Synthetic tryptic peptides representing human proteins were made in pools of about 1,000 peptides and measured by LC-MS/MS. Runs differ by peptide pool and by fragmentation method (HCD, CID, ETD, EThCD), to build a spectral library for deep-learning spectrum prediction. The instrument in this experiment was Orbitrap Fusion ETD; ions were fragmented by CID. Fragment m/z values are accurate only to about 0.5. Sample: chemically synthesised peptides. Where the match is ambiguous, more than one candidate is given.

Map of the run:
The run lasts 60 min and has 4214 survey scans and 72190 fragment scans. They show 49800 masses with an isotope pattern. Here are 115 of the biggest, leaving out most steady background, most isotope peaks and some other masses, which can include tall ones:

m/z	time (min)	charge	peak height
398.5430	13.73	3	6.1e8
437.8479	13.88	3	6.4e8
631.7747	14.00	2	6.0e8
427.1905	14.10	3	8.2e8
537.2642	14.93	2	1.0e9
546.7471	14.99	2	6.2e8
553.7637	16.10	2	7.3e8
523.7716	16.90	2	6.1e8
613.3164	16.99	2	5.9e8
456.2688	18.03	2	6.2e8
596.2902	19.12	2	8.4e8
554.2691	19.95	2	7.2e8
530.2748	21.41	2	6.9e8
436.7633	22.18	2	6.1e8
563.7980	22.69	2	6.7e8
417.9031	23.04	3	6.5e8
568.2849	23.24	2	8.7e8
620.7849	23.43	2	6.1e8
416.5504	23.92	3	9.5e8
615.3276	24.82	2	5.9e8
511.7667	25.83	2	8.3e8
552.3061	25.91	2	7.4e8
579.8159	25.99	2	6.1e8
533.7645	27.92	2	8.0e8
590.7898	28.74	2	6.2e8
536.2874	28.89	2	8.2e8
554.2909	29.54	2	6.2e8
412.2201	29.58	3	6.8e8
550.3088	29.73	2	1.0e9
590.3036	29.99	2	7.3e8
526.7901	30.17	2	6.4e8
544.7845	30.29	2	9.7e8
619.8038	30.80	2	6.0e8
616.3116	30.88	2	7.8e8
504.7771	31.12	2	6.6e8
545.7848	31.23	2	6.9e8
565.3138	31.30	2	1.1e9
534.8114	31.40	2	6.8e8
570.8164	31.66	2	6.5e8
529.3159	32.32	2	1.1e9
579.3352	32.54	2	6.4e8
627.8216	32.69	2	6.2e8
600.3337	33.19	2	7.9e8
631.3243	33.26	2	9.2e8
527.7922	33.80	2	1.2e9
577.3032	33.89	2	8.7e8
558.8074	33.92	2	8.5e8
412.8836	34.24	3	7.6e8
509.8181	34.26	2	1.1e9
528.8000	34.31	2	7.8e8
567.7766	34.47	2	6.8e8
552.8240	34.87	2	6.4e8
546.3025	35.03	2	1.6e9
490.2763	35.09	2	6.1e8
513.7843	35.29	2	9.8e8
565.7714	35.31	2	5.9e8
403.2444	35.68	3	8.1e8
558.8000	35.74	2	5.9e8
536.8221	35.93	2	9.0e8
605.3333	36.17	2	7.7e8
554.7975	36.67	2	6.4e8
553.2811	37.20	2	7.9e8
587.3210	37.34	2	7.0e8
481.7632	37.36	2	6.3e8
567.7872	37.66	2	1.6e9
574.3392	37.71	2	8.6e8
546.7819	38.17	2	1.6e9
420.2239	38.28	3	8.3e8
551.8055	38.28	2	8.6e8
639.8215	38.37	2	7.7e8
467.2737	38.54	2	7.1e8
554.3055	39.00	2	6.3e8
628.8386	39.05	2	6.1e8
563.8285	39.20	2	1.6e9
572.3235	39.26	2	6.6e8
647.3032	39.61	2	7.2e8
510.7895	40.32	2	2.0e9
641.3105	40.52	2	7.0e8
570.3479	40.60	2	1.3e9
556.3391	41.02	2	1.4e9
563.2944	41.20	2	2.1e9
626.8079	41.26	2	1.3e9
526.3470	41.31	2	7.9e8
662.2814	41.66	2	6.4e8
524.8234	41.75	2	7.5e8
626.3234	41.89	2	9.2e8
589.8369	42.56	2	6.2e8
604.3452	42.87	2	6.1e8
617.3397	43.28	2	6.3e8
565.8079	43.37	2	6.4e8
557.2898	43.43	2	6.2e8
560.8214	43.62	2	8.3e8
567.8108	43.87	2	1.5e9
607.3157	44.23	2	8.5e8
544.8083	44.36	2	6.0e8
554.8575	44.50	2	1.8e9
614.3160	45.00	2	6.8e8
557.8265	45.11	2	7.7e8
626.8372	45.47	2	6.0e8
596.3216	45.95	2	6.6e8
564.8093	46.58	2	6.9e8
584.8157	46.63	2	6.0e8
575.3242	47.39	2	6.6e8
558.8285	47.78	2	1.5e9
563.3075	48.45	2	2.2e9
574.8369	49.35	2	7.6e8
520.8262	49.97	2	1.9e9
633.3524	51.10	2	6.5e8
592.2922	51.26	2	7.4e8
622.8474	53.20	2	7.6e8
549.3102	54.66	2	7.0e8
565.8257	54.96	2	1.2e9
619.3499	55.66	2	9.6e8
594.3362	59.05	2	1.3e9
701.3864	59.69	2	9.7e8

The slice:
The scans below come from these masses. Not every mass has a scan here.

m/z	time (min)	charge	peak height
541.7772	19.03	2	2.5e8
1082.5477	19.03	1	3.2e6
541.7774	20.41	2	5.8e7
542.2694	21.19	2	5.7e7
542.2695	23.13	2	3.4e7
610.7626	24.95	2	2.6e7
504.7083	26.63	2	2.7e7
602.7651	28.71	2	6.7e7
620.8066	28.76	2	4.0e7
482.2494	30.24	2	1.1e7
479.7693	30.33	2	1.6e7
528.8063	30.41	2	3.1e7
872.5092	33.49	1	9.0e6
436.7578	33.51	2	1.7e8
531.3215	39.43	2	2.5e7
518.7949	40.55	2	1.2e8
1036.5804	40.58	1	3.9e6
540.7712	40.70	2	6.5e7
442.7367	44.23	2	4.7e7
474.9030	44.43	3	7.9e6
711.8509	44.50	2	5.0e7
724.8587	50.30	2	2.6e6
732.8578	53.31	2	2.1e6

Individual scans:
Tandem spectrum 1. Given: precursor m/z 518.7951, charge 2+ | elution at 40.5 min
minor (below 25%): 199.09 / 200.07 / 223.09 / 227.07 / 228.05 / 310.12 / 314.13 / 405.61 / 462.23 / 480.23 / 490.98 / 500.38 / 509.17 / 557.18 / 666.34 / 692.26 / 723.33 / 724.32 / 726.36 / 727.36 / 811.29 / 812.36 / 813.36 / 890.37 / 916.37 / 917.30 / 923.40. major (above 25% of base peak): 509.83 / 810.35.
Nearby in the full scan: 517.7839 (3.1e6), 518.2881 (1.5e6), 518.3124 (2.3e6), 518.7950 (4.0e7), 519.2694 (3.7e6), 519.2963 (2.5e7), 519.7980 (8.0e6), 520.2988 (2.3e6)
Peak annotations:
a2 199.09
b2 227.07
b3 314.13
y4 480.23
precursor-H2O 2+ 509.83
y5 666.34
y6 723.33
y6 13C 724.32
y7 810.35
y7 13C 811.29
b8 890.37
Likeliest peptide: LISGWGYLK
Certainty: 98%

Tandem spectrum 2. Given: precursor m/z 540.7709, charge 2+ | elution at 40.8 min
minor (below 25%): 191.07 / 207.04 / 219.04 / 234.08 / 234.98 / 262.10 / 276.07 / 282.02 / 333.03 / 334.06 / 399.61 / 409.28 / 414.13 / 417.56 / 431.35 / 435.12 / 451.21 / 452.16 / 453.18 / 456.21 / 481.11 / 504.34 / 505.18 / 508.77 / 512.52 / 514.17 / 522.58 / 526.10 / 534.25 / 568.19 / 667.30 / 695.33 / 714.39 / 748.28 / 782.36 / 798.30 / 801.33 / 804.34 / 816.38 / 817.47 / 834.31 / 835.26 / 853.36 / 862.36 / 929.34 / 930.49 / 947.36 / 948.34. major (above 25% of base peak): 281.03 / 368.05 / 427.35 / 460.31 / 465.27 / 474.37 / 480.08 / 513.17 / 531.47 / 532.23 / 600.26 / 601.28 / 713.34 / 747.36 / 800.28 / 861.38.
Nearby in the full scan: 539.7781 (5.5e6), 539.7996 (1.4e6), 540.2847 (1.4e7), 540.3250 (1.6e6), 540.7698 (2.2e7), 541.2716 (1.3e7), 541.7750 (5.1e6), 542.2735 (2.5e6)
Peak annotations:
y2 281.03
y3 368.05
b3 414.13
b8 2+ 474.37
y4 481.11
b4 513.17
b4 13C 514.17
precursor-H2O 2+ 531.47
y5 568.19
b5 600.26
b5 13C 601.28
y6 667.30
b6-H2O 695.33
b6 713.34
b6 13C 714.39
b7-H2O 782.36
b7 800.28
b7 13C 801.33
y7 804.34
b8-H2O 929.34
b8-H2O 13C 930.49
b8 947.36
b8 13C 948.34
Likeliest peptide: LYHVSISFD
Certainty: 99%

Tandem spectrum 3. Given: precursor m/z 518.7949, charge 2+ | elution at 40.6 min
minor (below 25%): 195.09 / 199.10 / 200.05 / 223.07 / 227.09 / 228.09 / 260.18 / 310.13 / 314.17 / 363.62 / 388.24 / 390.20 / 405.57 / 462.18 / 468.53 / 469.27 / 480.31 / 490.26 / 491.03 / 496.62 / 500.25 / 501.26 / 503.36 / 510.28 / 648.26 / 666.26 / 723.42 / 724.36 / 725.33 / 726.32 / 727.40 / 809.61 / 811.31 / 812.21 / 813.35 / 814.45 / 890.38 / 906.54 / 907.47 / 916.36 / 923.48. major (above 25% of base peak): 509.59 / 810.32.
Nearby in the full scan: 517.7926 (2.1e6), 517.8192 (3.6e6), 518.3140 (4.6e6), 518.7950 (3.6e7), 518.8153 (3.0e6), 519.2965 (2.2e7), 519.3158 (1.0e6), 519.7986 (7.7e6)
The same precursor as scan 1 and at about the same time. Shared peaks include scan 1's b2, b3, b8, y4, y5, y6 and y7.
Peak annotations:
a2 199.10
b2 227.09
b3 314.17
y4 480.31
precursor-H2O 2+ 509.59
y5 666.26
y6 723.42
y6 13C 724.36
y7 810.32
y7 13C 811.31
b8 890.38
Likeliest peptide: LISGWGYLK
Certainty: 99%

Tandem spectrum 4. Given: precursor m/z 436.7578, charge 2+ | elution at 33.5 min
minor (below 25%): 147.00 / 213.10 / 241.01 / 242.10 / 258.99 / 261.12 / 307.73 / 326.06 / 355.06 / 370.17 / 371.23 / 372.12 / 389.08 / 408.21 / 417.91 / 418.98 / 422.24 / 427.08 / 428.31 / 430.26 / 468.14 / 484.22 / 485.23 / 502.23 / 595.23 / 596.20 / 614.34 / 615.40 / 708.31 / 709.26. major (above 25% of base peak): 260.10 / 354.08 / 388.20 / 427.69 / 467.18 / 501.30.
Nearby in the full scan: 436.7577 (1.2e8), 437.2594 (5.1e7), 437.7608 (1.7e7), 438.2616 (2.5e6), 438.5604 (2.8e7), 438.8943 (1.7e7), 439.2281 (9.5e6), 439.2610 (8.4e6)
Peak annotations:
y1 147.00
b2-H2O 241.01
b2 258.99
y2 260.10
y5 2+ 307.73
b3-H2O 354.08
y3-H2O 370.17
y3-NH3 371.23
y3 388.20
y3 13C 389.08
precursor-H2O 2+ 427.69
b4-H2O 467.18
b4-H2O 13C 468.14
y4-NH3 484.22
b4 485.23
y4 501.30
y4 13C 502.23
b5-H2O 595.23
y5 614.34
y5 13C 615.40
b6-H2O 708.31
Likeliest peptide: EELLQLK
Certainty: 99%

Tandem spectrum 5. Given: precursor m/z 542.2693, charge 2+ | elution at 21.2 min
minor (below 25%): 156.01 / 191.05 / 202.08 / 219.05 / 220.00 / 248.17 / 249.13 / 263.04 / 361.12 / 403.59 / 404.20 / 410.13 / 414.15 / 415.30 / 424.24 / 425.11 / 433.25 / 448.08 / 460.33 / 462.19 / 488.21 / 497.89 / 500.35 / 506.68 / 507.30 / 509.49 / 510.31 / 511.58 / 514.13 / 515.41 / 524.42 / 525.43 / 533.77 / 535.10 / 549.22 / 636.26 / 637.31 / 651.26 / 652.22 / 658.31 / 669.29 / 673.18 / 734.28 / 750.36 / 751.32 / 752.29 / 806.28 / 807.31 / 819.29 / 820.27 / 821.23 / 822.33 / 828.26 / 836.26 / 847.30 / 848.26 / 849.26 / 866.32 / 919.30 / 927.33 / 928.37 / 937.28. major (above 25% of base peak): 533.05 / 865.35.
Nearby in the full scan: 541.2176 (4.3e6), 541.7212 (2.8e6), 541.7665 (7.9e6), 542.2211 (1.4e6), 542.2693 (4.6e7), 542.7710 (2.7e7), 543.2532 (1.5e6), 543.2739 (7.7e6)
Peak annotations:
a2 191.05
b2 219.05
y2 248.17
y8 2+ 433.25
b4 448.08
y9 2+ 506.68
precursor-H2O 2+ 533.05
y5 549.22
y6 636.26
y6 13C 637.31
y7 751.32
y7 13C 752.29
b8-NH3 819.29
y8-H2O 847.30
y8-NH3 848.26
y8-NH3 13C 849.26
y8 865.35
y8 13C 866.32
Likeliest peptide: AFNN[+0.9840]SSTLTK
Certainty: 85%
Competing matches: AFN[+0.9840]NSSTLTK - 15%
Same sequence; the site is what is uncertain.

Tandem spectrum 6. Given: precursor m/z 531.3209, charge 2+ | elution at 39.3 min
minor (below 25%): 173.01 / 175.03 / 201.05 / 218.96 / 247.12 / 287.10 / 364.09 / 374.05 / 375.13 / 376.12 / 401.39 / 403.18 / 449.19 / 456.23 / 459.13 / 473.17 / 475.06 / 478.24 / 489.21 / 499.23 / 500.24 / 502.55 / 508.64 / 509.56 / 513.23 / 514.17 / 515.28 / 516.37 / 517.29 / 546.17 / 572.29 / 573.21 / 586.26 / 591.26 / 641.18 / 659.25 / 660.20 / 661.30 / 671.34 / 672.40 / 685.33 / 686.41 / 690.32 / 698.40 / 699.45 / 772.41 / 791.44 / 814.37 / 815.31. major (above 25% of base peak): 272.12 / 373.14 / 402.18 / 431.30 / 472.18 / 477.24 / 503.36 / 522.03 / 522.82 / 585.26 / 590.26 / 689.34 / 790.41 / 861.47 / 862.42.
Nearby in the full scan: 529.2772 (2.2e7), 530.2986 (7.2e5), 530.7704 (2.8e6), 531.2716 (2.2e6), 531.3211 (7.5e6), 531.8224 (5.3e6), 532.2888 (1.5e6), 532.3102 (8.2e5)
Peak annotations:
a2 173.01
y1 175.03
b2 201.05
y2 272.12
b3 364.09
y3 373.14
y3 13C 374.05
y7 2+ 431.30
a4 449.19
b4-H2O 459.13
y4 472.18
y4 13C 473.17
b4 477.24
b4 13C 478.24
precursor-H2O 2+ 522.03
b5-H2O 572.29
b5-H2O 13C 573.21
y5 585.26
y5 13C 586.26
b5 590.26
b5 13C 591.26
b6-H2O 671.34
b6-H2O 13C 672.40
b6 689.34
b6 13C 690.32
y6 698.40
y6 13C 699.45
b7-H2O 772.41
b7 790.41
b7 13C 791.44
y7 861.47
y7 13C 862.42
Likeliest peptide: TVYLLVTPR
Certainty: 99%

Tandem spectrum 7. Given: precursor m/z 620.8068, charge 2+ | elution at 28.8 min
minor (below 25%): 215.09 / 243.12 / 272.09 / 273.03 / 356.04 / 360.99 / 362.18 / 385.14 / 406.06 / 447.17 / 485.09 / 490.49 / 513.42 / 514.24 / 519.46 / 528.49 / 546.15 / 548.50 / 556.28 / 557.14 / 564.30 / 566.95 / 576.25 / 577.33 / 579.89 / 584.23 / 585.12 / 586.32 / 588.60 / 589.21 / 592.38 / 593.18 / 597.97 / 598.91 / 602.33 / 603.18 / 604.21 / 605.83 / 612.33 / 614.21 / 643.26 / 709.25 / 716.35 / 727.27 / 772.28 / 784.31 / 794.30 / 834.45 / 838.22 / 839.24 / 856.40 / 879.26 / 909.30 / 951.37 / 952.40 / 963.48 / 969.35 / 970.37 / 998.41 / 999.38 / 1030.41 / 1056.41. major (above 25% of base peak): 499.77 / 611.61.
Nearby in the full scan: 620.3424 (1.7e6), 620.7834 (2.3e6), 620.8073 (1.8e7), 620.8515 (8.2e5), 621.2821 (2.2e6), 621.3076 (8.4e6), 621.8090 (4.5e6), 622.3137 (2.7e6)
Peak annotations:
a2 215.09
b2 243.12
y2 272.09
y3 385.14
y8 2+ 499.77
y4 514.24
y9 2+ 556.28
precursor-H2O 2+ 611.61
y5 643.26
b6-H2O 709.25
y6 772.28
b7-H2O 838.22
b7-H2O 13C 839.24
b8-H2O 951.37
b8-H2O 13C 952.40
b8 969.35
b8 13C 970.37
y8 998.41
y8 13C 999.38
Likeliest peptide: ELPEEEEIPR
Certainty: 99%

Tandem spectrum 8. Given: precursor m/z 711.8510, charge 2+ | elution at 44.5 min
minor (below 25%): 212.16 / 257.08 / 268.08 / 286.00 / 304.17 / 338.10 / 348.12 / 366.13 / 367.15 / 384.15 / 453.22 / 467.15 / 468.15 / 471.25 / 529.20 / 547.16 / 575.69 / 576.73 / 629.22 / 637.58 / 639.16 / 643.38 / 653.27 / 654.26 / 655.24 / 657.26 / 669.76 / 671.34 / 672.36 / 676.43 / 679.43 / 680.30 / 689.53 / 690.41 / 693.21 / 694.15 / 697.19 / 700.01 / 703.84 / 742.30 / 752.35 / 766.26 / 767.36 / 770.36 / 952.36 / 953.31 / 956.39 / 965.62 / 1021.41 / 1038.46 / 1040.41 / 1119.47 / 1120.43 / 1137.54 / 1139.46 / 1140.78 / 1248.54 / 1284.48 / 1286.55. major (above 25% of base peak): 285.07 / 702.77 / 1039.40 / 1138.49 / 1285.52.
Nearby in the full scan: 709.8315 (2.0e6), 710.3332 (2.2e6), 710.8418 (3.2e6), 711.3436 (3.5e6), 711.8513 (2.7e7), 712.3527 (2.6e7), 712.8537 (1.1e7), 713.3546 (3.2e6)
Peak annotations:
a2 257.08
b2 285.07
b3-H2O 366.13
b3-H2O 13C 367.15
b3 384.15
b4-H2O 453.22
y3 467.15
y3 13C 468.15
b4 471.25
b5-H2O 639.16
y9 2+ 643.38
y4 653.27
y4 13C 654.26
b5 657.26
precursor-H2O 2+ 702.77
b6-H2O 752.35
y5 766.26
y5 13C 767.36
b6 770.36
y6 952.36
y6 13C 953.31
b7 956.39
y7 1039.40
y7 13C 1040.41
b8 1119.47
y8 1138.49
y8 13C 1139.46
b9 1248.54
y9 1285.52
y9 13C 1286.55
Likeliest peptide: HFVSWLWYER
Certainty: 99%

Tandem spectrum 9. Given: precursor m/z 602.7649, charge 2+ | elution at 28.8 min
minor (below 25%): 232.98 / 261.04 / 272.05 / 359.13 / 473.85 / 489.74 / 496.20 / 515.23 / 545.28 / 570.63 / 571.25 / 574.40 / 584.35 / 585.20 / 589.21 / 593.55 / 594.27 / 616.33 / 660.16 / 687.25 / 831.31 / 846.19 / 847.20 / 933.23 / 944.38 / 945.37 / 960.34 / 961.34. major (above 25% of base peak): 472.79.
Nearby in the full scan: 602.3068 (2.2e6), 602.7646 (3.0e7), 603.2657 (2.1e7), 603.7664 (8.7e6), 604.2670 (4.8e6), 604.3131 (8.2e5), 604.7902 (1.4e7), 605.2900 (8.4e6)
Peak annotations:
b2 261.04
y3 359.13
y8 2+ 472.79
y4 545.28
precursor-H2O 2+ 593.55
b7 846.19
b7 13C 847.20
b8 933.23
y8 944.38
y8 13C 945.37
Likeliest peptide: MEPC[+57.0215]AAWSPR
Certainty: 99%

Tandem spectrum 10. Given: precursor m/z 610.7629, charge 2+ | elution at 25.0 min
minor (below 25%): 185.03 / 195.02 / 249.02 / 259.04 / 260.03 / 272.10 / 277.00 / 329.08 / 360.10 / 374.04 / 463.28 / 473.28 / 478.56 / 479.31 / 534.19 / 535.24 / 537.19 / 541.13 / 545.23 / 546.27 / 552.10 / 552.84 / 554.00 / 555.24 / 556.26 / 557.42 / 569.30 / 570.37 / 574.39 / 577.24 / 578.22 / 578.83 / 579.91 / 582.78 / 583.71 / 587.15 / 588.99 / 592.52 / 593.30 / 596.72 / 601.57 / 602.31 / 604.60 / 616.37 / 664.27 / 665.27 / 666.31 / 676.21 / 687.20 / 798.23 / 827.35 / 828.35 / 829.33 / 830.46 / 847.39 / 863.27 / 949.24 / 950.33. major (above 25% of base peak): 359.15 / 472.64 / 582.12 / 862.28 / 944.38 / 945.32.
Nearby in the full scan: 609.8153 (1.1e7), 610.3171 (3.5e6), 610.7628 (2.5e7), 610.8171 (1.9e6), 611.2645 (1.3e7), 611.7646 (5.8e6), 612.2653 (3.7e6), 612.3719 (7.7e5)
Relative to scan 9, this peptide measures about 16.00 Da heavier. The peaks in common include scan 9's y3, y4, y8 and y8 2+. Shifted by that mass: scan 9's b2 to 277.00, b7 to 862.28, b8 to 949.24.
Peak annotations:
a2 249.02
b2-H2O 259.04
y2 272.10
b2 277.00
y3 359.15
y3 13C 360.10
b3 374.04
y8 2+ 472.64
b4 534.19
y4 545.23
y4 13C 546.27
a5 577.24
b5-H2O 587.15
precursor-H2O 2+ 601.57
y5 616.37
b6 676.21
y7-H2O 829.33
y7-H2O 13C 830.46
y7 847.39
b7 862.28
b7 13C 863.27
y8 944.38
y8 13C 945.32
b8 949.24
b8 13C 950.33
Likeliest peptide: M[+15.9949]EPC[+57.0215]AAWSPR
Certainty: 99%

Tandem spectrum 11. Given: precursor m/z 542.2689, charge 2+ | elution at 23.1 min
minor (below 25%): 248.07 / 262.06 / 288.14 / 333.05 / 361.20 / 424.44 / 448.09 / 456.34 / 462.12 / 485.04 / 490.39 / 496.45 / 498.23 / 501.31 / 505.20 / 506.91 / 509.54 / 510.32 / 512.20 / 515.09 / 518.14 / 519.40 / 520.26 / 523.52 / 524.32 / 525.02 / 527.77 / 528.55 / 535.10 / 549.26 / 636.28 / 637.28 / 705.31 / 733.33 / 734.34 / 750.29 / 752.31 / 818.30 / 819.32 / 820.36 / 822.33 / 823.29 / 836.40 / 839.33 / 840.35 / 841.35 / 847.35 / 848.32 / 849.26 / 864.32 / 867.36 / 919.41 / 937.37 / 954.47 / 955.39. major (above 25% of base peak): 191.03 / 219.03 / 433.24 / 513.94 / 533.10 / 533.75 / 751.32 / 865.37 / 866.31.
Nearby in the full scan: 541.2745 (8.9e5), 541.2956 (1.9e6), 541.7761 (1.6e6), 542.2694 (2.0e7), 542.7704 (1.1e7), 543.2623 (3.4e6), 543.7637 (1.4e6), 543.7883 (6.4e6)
The same precursor as scan 5, but 2 min later. Recurring here: that scan's b4, y2, y5, y6, y7, y8, y8 2+ and y9 2+.
Peak annotations:
a2 191.03
b2 219.03
y2 248.07
b3 333.05
y3 361.20
y8 2+ 433.24
b4 448.09
y4 462.12
y9 2+ 506.91
b5-NH3 518.14
precursor-H2O 2+ 533.10
b5 535.10
y5 549.26
y6 636.28
y6 13C 637.28
y7-H2O 733.33
y7 751.32
y7 13C 752.31
b8-H2O 818.30
b8 836.40
y8-H2O 847.35
y8-NH3 848.32
y8-NH3 13C 849.26
y8 865.37
y8 13C 866.31
b9-H2O 919.41
b9 937.37
Likeliest peptide: AFNN[+0.9840]SSTLTK
Certainty: 98%

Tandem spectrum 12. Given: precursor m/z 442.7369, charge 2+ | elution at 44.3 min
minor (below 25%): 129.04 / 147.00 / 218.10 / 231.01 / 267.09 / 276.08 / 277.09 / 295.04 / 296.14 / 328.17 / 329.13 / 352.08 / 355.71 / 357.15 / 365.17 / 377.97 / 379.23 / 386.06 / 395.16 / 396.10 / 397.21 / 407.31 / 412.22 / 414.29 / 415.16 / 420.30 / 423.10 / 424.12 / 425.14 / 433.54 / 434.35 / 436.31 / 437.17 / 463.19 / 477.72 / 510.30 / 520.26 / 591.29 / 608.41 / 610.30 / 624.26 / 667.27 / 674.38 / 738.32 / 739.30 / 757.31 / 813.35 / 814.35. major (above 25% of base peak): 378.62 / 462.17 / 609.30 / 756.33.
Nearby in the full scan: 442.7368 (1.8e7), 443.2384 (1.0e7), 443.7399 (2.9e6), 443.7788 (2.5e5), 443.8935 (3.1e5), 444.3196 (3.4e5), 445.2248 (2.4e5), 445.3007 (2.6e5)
Peak annotations:
y1-H2O 129.04
y1 147.00
y2 218.10
b2 276.08
y3 365.17
a3 395.16
b3 423.10
b3 13C 424.12
precursor-H2O 2+ 433.54
y4 462.17
y4 13C 463.19
b4 520.26
y5 609.30
y5 13C 610.30
b5 667.27
b6 738.32
b6 13C 739.30
Likeliest peptide: FQFPFAK
Certainty: 98%

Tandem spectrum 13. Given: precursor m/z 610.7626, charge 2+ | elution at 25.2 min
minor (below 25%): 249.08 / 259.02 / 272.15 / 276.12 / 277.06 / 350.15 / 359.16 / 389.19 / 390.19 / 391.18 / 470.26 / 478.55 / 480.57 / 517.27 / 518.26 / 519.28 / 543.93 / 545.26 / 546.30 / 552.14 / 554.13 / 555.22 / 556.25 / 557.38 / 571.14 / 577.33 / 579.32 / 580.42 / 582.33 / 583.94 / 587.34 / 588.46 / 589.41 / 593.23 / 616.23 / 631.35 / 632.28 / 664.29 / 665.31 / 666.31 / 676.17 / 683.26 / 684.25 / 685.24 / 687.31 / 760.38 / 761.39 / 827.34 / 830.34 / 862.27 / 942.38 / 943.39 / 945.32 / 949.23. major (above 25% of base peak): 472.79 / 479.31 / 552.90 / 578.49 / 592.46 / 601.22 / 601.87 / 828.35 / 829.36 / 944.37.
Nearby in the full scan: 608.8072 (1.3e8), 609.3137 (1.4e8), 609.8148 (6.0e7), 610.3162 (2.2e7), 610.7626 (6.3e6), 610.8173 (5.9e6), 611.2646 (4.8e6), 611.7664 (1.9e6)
Same precursor as scan 10 and at about the same time. The peaks in common include that scan's b7, b8, y2, y3, y4, y5, y8 and y8 2+.
Peak annotations:
a2 249.08
b2-H2O 259.02
y2 272.15
b2 277.06
y3 359.16
y8 2+ 472.79
y4 545.26
y4 13C 546.30
precursor-H2O 2+ 601.87
y5 616.23
b6 676.17
y6 687.31
b7 862.27
y8 944.37
y8 13C 945.32
b8 949.23
Likeliest peptide: M[+15.9949]EPC[+57.0215]AAWSPR
Certainty: 99%

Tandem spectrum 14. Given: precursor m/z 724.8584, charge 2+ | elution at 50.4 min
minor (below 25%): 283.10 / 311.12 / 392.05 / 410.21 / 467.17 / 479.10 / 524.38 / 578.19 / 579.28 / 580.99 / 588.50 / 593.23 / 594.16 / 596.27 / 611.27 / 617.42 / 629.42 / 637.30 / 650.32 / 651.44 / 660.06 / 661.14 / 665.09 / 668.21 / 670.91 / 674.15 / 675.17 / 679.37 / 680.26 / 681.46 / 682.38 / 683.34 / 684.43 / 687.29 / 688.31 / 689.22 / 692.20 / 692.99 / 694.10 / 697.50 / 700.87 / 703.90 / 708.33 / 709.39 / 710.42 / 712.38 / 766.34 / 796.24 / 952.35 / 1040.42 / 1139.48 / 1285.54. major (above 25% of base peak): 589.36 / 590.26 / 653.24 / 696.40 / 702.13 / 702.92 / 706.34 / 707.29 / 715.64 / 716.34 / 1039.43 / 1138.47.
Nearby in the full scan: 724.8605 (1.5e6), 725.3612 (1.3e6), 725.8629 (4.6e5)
Compared with scan 8, the neutral mass is about 26.01 Da heavier. The peaks in common include scan 8's y3, y4, y5, y6, y7, y8 and y9. Shifted by that mass: that scan's b2 to 311.12, b3 to 410.21, b6 to 796.24.
Peak annotations:
a2 283.10
b2 311.12
b3-H2O 392.05
b3 410.21
y3 467.17
b4-H2O 479.10
y4 653.24
precursor-H2O 2+ 715.64
y5 766.34
b6 796.24
y6 952.35
y7 1039.43
y7 13C 1040.42
y8 1138.47
y8 13C 1139.48
y9 1285.54
Likeliest peptide: [+26.0157]-HFVSWLWYER
Certainty: 75%

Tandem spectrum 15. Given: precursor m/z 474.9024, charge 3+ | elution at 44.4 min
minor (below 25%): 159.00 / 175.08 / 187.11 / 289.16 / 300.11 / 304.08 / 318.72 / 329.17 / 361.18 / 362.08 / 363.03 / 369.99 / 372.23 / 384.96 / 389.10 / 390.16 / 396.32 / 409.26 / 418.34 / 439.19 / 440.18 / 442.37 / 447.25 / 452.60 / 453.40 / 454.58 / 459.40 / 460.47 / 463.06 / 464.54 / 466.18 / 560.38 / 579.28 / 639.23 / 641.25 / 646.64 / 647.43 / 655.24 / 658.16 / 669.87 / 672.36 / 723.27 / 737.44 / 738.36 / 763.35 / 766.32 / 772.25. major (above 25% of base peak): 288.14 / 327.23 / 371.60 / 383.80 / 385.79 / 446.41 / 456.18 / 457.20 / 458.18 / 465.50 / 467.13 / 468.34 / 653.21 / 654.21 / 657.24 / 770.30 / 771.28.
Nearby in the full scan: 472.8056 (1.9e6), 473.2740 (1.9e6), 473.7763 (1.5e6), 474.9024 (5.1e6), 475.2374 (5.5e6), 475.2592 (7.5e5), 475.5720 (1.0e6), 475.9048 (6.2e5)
Same neutral mass as scan 8, at another charge and at about the same time. The peaks in common include that scan's b5, b6, y3, y4 and y5.
Peak annotations:
imm W 159.00
y1 175.08
y2 304.08
y4 2+ 327.23
b5 2+ 329.17
y5 2+ 383.80
b6 2+ 385.79
y3 467.13
b8 2+ 560.38
b5-H2O 639.23
y4 653.21
y4 13C 654.21
b5 657.24
b5 13C 658.16
y5 766.32
b6 770.30
b6 13C 771.28
Likeliest peptide: HFVSWLWYER
Certainty: 98%

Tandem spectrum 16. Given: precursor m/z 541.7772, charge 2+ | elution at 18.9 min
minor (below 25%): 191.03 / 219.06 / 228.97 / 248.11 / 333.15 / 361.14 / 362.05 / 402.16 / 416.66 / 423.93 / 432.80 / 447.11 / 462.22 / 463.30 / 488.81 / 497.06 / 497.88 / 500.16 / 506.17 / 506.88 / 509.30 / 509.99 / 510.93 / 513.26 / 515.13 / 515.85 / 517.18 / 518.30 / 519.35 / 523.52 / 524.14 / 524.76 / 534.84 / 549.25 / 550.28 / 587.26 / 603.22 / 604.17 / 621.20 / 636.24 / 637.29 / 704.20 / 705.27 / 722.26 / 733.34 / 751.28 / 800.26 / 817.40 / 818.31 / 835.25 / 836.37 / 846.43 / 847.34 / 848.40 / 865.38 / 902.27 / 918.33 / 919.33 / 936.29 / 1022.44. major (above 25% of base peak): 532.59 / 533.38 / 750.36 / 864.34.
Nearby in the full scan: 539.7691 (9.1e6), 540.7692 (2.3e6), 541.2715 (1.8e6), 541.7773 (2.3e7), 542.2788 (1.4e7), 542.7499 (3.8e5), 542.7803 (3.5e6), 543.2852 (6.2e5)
Against scan 11, this peptide measures about 0.98 Da lighter. Recurring here: that scan's b2, b3, y2, y3, y4, y5, y6 and y8 2+.
Peak annotations:
a2 191.03
b2 219.06
y2 248.11
b3 333.15
y3 361.14
y3 13C 362.05
y8 2+ 432.80
b4 447.11
y4 462.22
y4 13C 463.30
y9 2+ or a5 506.17
b5-NH3 517.18
precursor-H2O 2+ 532.59
y5 549.25
y5 13C 550.28
b6-H2O 603.22
b6 621.20
y6 636.24
y6 13C 637.29
b7-H2O 704.20
b7-NH3 705.27
b7 722.26
y7-NH3 733.34
y7 750.36
y7 13C 751.28
b8-H2O 817.40
b8-NH3 818.31
b8 835.25
b8 13C 836.37
y8-H2O 846.43
y8-NH3 847.34
y8-NH3 13C 848.40
y8 864.34
y8 13C 865.38
b9-H2O 918.33
b9-NH3 919.33
b9 936.29
Likeliest peptide: AFNNSSTLTK
Certainty: 99%

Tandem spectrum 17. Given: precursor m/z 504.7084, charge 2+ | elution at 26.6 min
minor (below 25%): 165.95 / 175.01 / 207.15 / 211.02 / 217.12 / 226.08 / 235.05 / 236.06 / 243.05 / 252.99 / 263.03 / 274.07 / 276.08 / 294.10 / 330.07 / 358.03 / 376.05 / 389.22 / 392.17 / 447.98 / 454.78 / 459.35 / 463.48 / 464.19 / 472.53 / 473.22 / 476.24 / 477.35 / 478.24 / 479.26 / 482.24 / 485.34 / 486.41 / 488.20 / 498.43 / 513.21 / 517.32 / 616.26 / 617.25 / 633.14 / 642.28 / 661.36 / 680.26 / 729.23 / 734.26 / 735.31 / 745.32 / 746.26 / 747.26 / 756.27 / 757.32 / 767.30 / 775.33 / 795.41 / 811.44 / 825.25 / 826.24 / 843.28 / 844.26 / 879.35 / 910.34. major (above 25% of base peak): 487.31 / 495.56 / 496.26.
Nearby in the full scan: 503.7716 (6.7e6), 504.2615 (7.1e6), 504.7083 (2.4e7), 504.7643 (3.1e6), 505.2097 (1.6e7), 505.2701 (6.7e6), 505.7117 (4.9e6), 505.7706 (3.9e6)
Peak annotations:
y1 165.95
a2 or y2-H2O 235.05
y2 252.99
b2 263.03
b3 376.05
precursor-H2O 2+ 495.56
b4 513.21
y5 633.14
b5 642.28
y6-NH3 729.23
y6 746.26
y6 13C 747.26
b6 756.27
b6 13C 757.32
b7-H2O 825.25
b7 843.28
b7 13C 844.26
Likeliest peptide: DFLHENSM[+15.9949]
Certainty: 99%

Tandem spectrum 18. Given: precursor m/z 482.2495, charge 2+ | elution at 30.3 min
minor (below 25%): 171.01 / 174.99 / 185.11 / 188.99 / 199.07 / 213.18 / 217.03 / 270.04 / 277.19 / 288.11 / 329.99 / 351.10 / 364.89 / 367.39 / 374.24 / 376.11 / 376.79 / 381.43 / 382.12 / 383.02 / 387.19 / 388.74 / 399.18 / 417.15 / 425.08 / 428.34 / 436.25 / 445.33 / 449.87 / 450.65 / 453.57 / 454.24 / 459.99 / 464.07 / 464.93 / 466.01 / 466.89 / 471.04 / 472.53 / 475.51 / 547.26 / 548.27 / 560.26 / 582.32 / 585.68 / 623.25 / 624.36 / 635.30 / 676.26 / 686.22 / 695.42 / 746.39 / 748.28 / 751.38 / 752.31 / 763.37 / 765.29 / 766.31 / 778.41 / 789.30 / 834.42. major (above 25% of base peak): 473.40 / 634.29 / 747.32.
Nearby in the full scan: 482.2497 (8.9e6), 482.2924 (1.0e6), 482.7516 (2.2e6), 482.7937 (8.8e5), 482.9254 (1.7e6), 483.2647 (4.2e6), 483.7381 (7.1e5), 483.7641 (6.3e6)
Peak annotations:
y1 174.99
a2 188.99
b2-H2O 199.07
b2 217.03
y2 288.11
b3 329.99
y6 2+ 374.24
y3 387.19
b4-H2O 399.18
b4 417.15
precursor-H2O 2+ 473.40
y4 547.26
y4 13C 548.27
y5 634.29
y5 13C 635.30
b6 676.26
y6 747.32
y6 13C 748.28
b7 789.30
Likeliest peptide: TDLSC[+57.0215]VIR
Certainty: 99%

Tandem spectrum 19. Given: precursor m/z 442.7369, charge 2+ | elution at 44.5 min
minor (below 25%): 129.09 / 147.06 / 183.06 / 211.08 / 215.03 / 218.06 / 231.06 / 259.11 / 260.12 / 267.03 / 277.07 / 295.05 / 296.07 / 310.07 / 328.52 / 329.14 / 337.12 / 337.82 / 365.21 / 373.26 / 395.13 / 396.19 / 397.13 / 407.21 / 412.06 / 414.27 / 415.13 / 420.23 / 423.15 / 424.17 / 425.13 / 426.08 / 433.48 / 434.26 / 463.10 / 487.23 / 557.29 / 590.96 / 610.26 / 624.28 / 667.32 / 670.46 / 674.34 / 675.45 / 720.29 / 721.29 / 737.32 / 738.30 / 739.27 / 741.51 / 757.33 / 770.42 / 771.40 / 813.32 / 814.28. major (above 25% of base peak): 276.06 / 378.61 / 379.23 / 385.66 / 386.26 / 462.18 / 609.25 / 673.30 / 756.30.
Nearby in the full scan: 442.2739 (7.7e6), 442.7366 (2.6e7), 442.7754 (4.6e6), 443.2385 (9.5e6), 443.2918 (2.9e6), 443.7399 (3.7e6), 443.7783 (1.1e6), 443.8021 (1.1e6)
The same precursor as scan 12 and at about the same time. Shared peaks include scan 12's b3, b5, b6, y1, y2, y3, y4 and y5.
Peak annotations:
y1-H2O 129.09
y1 147.06
y2 218.06
b2-NH3 259.11
b2 276.06
y3 365.21
a3 395.13
b3 423.15
precursor-H2O 2+ 433.48
y4 462.18
y4 13C 463.10
y5 609.25
y5 13C 610.26
b5 667.32
y6 737.32
b6 738.30
b6 13C 739.27
Likeliest peptide: FQFPFAK
Certainty: 99%

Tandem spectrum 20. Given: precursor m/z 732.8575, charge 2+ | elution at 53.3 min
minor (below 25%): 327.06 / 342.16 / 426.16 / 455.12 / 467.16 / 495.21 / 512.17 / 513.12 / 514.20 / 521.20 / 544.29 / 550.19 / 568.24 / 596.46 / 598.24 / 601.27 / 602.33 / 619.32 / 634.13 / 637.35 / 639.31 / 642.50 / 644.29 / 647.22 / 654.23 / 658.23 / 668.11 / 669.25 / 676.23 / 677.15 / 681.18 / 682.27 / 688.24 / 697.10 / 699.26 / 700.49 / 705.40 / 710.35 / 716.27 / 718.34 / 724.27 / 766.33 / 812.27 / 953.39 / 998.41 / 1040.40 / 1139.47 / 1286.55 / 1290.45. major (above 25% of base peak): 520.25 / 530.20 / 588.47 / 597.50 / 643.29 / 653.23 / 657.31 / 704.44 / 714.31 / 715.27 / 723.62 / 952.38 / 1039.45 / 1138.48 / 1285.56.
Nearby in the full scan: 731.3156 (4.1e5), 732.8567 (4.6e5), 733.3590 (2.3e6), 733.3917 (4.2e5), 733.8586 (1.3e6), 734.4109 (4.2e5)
Compared with scan 8, this peptide measures about 42.01 Da heavier. Shared peaks include scan 8's y3, y4, y5, y6, y7, y8, y9 and y9 2+. Shifted by that mass: that scan's b2 to 327.06, b3 to 426.16, b5 to 699.26, b6 to 812.27, b7 to 998.41.
Peak annotations:
b2 327.06
b3 426.16
y3 467.16
b4-H2O 495.21
y7 2+ 520.25
y9 2+ 643.29
y4 653.23
y4 13C 654.23
b5-H2O 681.18
b5 699.26
precursor-H2O 2+ 723.62
y5 766.33
b6 812.27
y6 952.38
y6 13C 953.39
b7 998.41
y7 1039.45
y7 13C 1040.40
y8 1138.48
y8 13C 1139.47
y9 1285.56
y9 13C 1286.55
b9 1290.45
Likeliest peptide: [+42.0106]-HFVSWLWYER
Certainty: 90%

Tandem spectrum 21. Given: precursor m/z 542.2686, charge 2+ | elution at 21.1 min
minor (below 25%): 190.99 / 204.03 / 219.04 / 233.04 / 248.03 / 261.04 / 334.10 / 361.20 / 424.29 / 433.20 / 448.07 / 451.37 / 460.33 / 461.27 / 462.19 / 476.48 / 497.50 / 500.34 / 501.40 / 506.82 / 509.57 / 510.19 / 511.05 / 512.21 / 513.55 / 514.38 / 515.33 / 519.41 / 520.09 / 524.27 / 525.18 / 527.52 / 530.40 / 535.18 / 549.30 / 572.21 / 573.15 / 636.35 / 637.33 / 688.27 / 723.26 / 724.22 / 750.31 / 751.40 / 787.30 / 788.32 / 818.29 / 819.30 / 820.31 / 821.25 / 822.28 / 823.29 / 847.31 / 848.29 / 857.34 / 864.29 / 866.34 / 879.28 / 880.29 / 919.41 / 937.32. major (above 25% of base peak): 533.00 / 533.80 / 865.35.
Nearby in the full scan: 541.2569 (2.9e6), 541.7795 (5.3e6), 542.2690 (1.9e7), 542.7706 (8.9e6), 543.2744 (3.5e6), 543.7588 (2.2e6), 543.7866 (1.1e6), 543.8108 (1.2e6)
Same precursor as scan 11, but 2 min earlier. A modification may sit on another residue here, which would move the fragments between the two sites. Shared peaks include that scan's y2, y3, y4, y5, y6, y8, y8 2+ and y9 2+.
Peak annotations:
a2 190.99
b2 219.04
y2 248.03
b3 334.10
y3 361.20
y8 2+ 433.20
b4 448.07
y4 462.19
y9 2+ 506.82
precursor-H2O 2+ 533.00
b5 535.18
y5 549.30
y6 636.35
y6 13C 637.33
b7 723.26
b7 13C 724.22
y7 750.31
y7 13C 751.40
b8-H2O 818.29
y8-H2O 847.31
y8 865.35
y8 13C 866.34
b9-H2O 919.41
b9 937.32
Likeliest peptide: AFN[+0.9840]NSSTLTK
Certainty: 90%
Competing matches: AFNN[+0.9840]SSTLTK - 10%
Same sequence; the site is what is uncertain.

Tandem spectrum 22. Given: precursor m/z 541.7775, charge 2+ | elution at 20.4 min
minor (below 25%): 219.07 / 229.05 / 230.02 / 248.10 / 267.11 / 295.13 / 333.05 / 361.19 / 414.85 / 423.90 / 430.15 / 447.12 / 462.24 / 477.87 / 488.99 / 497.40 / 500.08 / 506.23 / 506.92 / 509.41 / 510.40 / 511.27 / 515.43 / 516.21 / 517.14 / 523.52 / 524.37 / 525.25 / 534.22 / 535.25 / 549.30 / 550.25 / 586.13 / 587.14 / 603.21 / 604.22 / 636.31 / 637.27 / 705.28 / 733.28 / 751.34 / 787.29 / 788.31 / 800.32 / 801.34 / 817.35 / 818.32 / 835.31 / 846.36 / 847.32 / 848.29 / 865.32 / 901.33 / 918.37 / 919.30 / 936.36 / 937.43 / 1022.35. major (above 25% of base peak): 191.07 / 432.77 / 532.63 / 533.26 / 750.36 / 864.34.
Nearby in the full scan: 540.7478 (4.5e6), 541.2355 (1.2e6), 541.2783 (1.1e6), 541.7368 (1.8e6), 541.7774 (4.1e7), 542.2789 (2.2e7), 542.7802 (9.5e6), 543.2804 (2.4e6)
The same precursor as scan 16. Recurring here: scan 16's y2, y3, y4, y5, y6, y7, y8 and y8 2+.
Peak annotations:
a2 191.07
b2 219.07
y2 248.10
b3 333.05
y3 361.19
y8-H2O 2+ 423.90
b4-NH3 430.15
y8 2+ 432.77
b4 447.12
y4 462.24
y9 2+ or a5 506.23
b5-NH3 517.14
precursor-H2O 2+ 533.26
b5 534.22
b5 13C 535.25
y5 549.30
y5 13C 550.25
b6-H2O 603.21
b6-NH3 604.22
y6 636.31
y6 13C 637.27
b7-NH3 705.28
y7-NH3 733.28
y7 750.36
y7 13C 751.34
b8-H2O 817.35
b8-NH3 818.32
b8 835.31
y8-H2O 846.36
y8-NH3 847.32
y8-NH3 13C 848.29
y8 864.34
y8 13C 865.32
b9-H2O 918.37
b9-NH3 919.30
b9 936.36
b9 13C 937.43
Likeliest peptide: AFNNSSTLTK
Certainty: 99%

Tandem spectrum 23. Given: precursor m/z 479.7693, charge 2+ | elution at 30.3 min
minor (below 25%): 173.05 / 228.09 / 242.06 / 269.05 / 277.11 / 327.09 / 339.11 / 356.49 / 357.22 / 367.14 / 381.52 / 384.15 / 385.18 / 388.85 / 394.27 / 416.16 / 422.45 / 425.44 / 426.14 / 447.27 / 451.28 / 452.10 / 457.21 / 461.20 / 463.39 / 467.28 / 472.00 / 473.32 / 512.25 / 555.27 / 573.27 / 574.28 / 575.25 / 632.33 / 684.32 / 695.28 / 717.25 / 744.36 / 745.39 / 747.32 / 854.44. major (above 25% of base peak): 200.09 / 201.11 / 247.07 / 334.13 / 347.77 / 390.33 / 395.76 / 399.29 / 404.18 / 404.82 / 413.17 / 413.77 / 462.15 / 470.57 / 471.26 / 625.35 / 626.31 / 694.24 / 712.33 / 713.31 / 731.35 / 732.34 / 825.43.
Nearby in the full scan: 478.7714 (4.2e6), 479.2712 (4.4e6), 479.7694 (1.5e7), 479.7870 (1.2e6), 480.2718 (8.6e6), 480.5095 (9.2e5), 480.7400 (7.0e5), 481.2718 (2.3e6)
Peak annotations:
a2 200.09
b2 228.09
y2 247.07
y3 334.13
b3-NH3 367.14
b3 384.15
b3 13C 385.18
b7 2+ 413.17
y4 447.27
precursor-H2O 2+ 470.57
b4 512.25
y5 575.25
b5 625.35
b5 13C 626.31
a6 684.32
b6 712.33
b6 13C 713.31
y6 731.35
y6 13C 732.34
b7 825.43
Likeliest peptide: NIRQLSLD
Certainty: 99%

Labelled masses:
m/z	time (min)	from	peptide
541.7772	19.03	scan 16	AFNNSSTLTK
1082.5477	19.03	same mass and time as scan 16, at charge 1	AFNNSSTLTK
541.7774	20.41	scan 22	AFNNSSTLTK
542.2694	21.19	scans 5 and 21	AFN[+0.9840]NSSTLTK (site uncertain)
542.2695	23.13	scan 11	AFNN[+0.9840]SSTLTK
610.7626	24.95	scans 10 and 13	M[+15.9949]EPC[+57.0215]AAWSPR
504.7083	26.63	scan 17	DFLHENSM[+15.9949]
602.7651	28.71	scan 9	MEPC[+57.0215]AAWSPR
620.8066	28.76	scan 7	ELPEEEEIPR
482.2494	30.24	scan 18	TDLSC[+57.0215]VIR
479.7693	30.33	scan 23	NIRQLSLD
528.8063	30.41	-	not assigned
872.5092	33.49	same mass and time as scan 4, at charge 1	EELLQLK
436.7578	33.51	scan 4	EELLQLK
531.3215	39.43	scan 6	TVYLLVTPR
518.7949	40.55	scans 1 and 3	LISGWGYLK
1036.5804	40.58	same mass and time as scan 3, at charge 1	LISGWGYLK
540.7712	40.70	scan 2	LYHVSISFD
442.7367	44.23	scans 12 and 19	FQFPFAK
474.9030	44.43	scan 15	HFVSWLWYER
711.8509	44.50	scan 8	HFVSWLWYER
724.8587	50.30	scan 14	[+26.0157]-HFVSWLWYER (uncertain)
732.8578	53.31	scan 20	[+42.0106]-HFVSWLWYER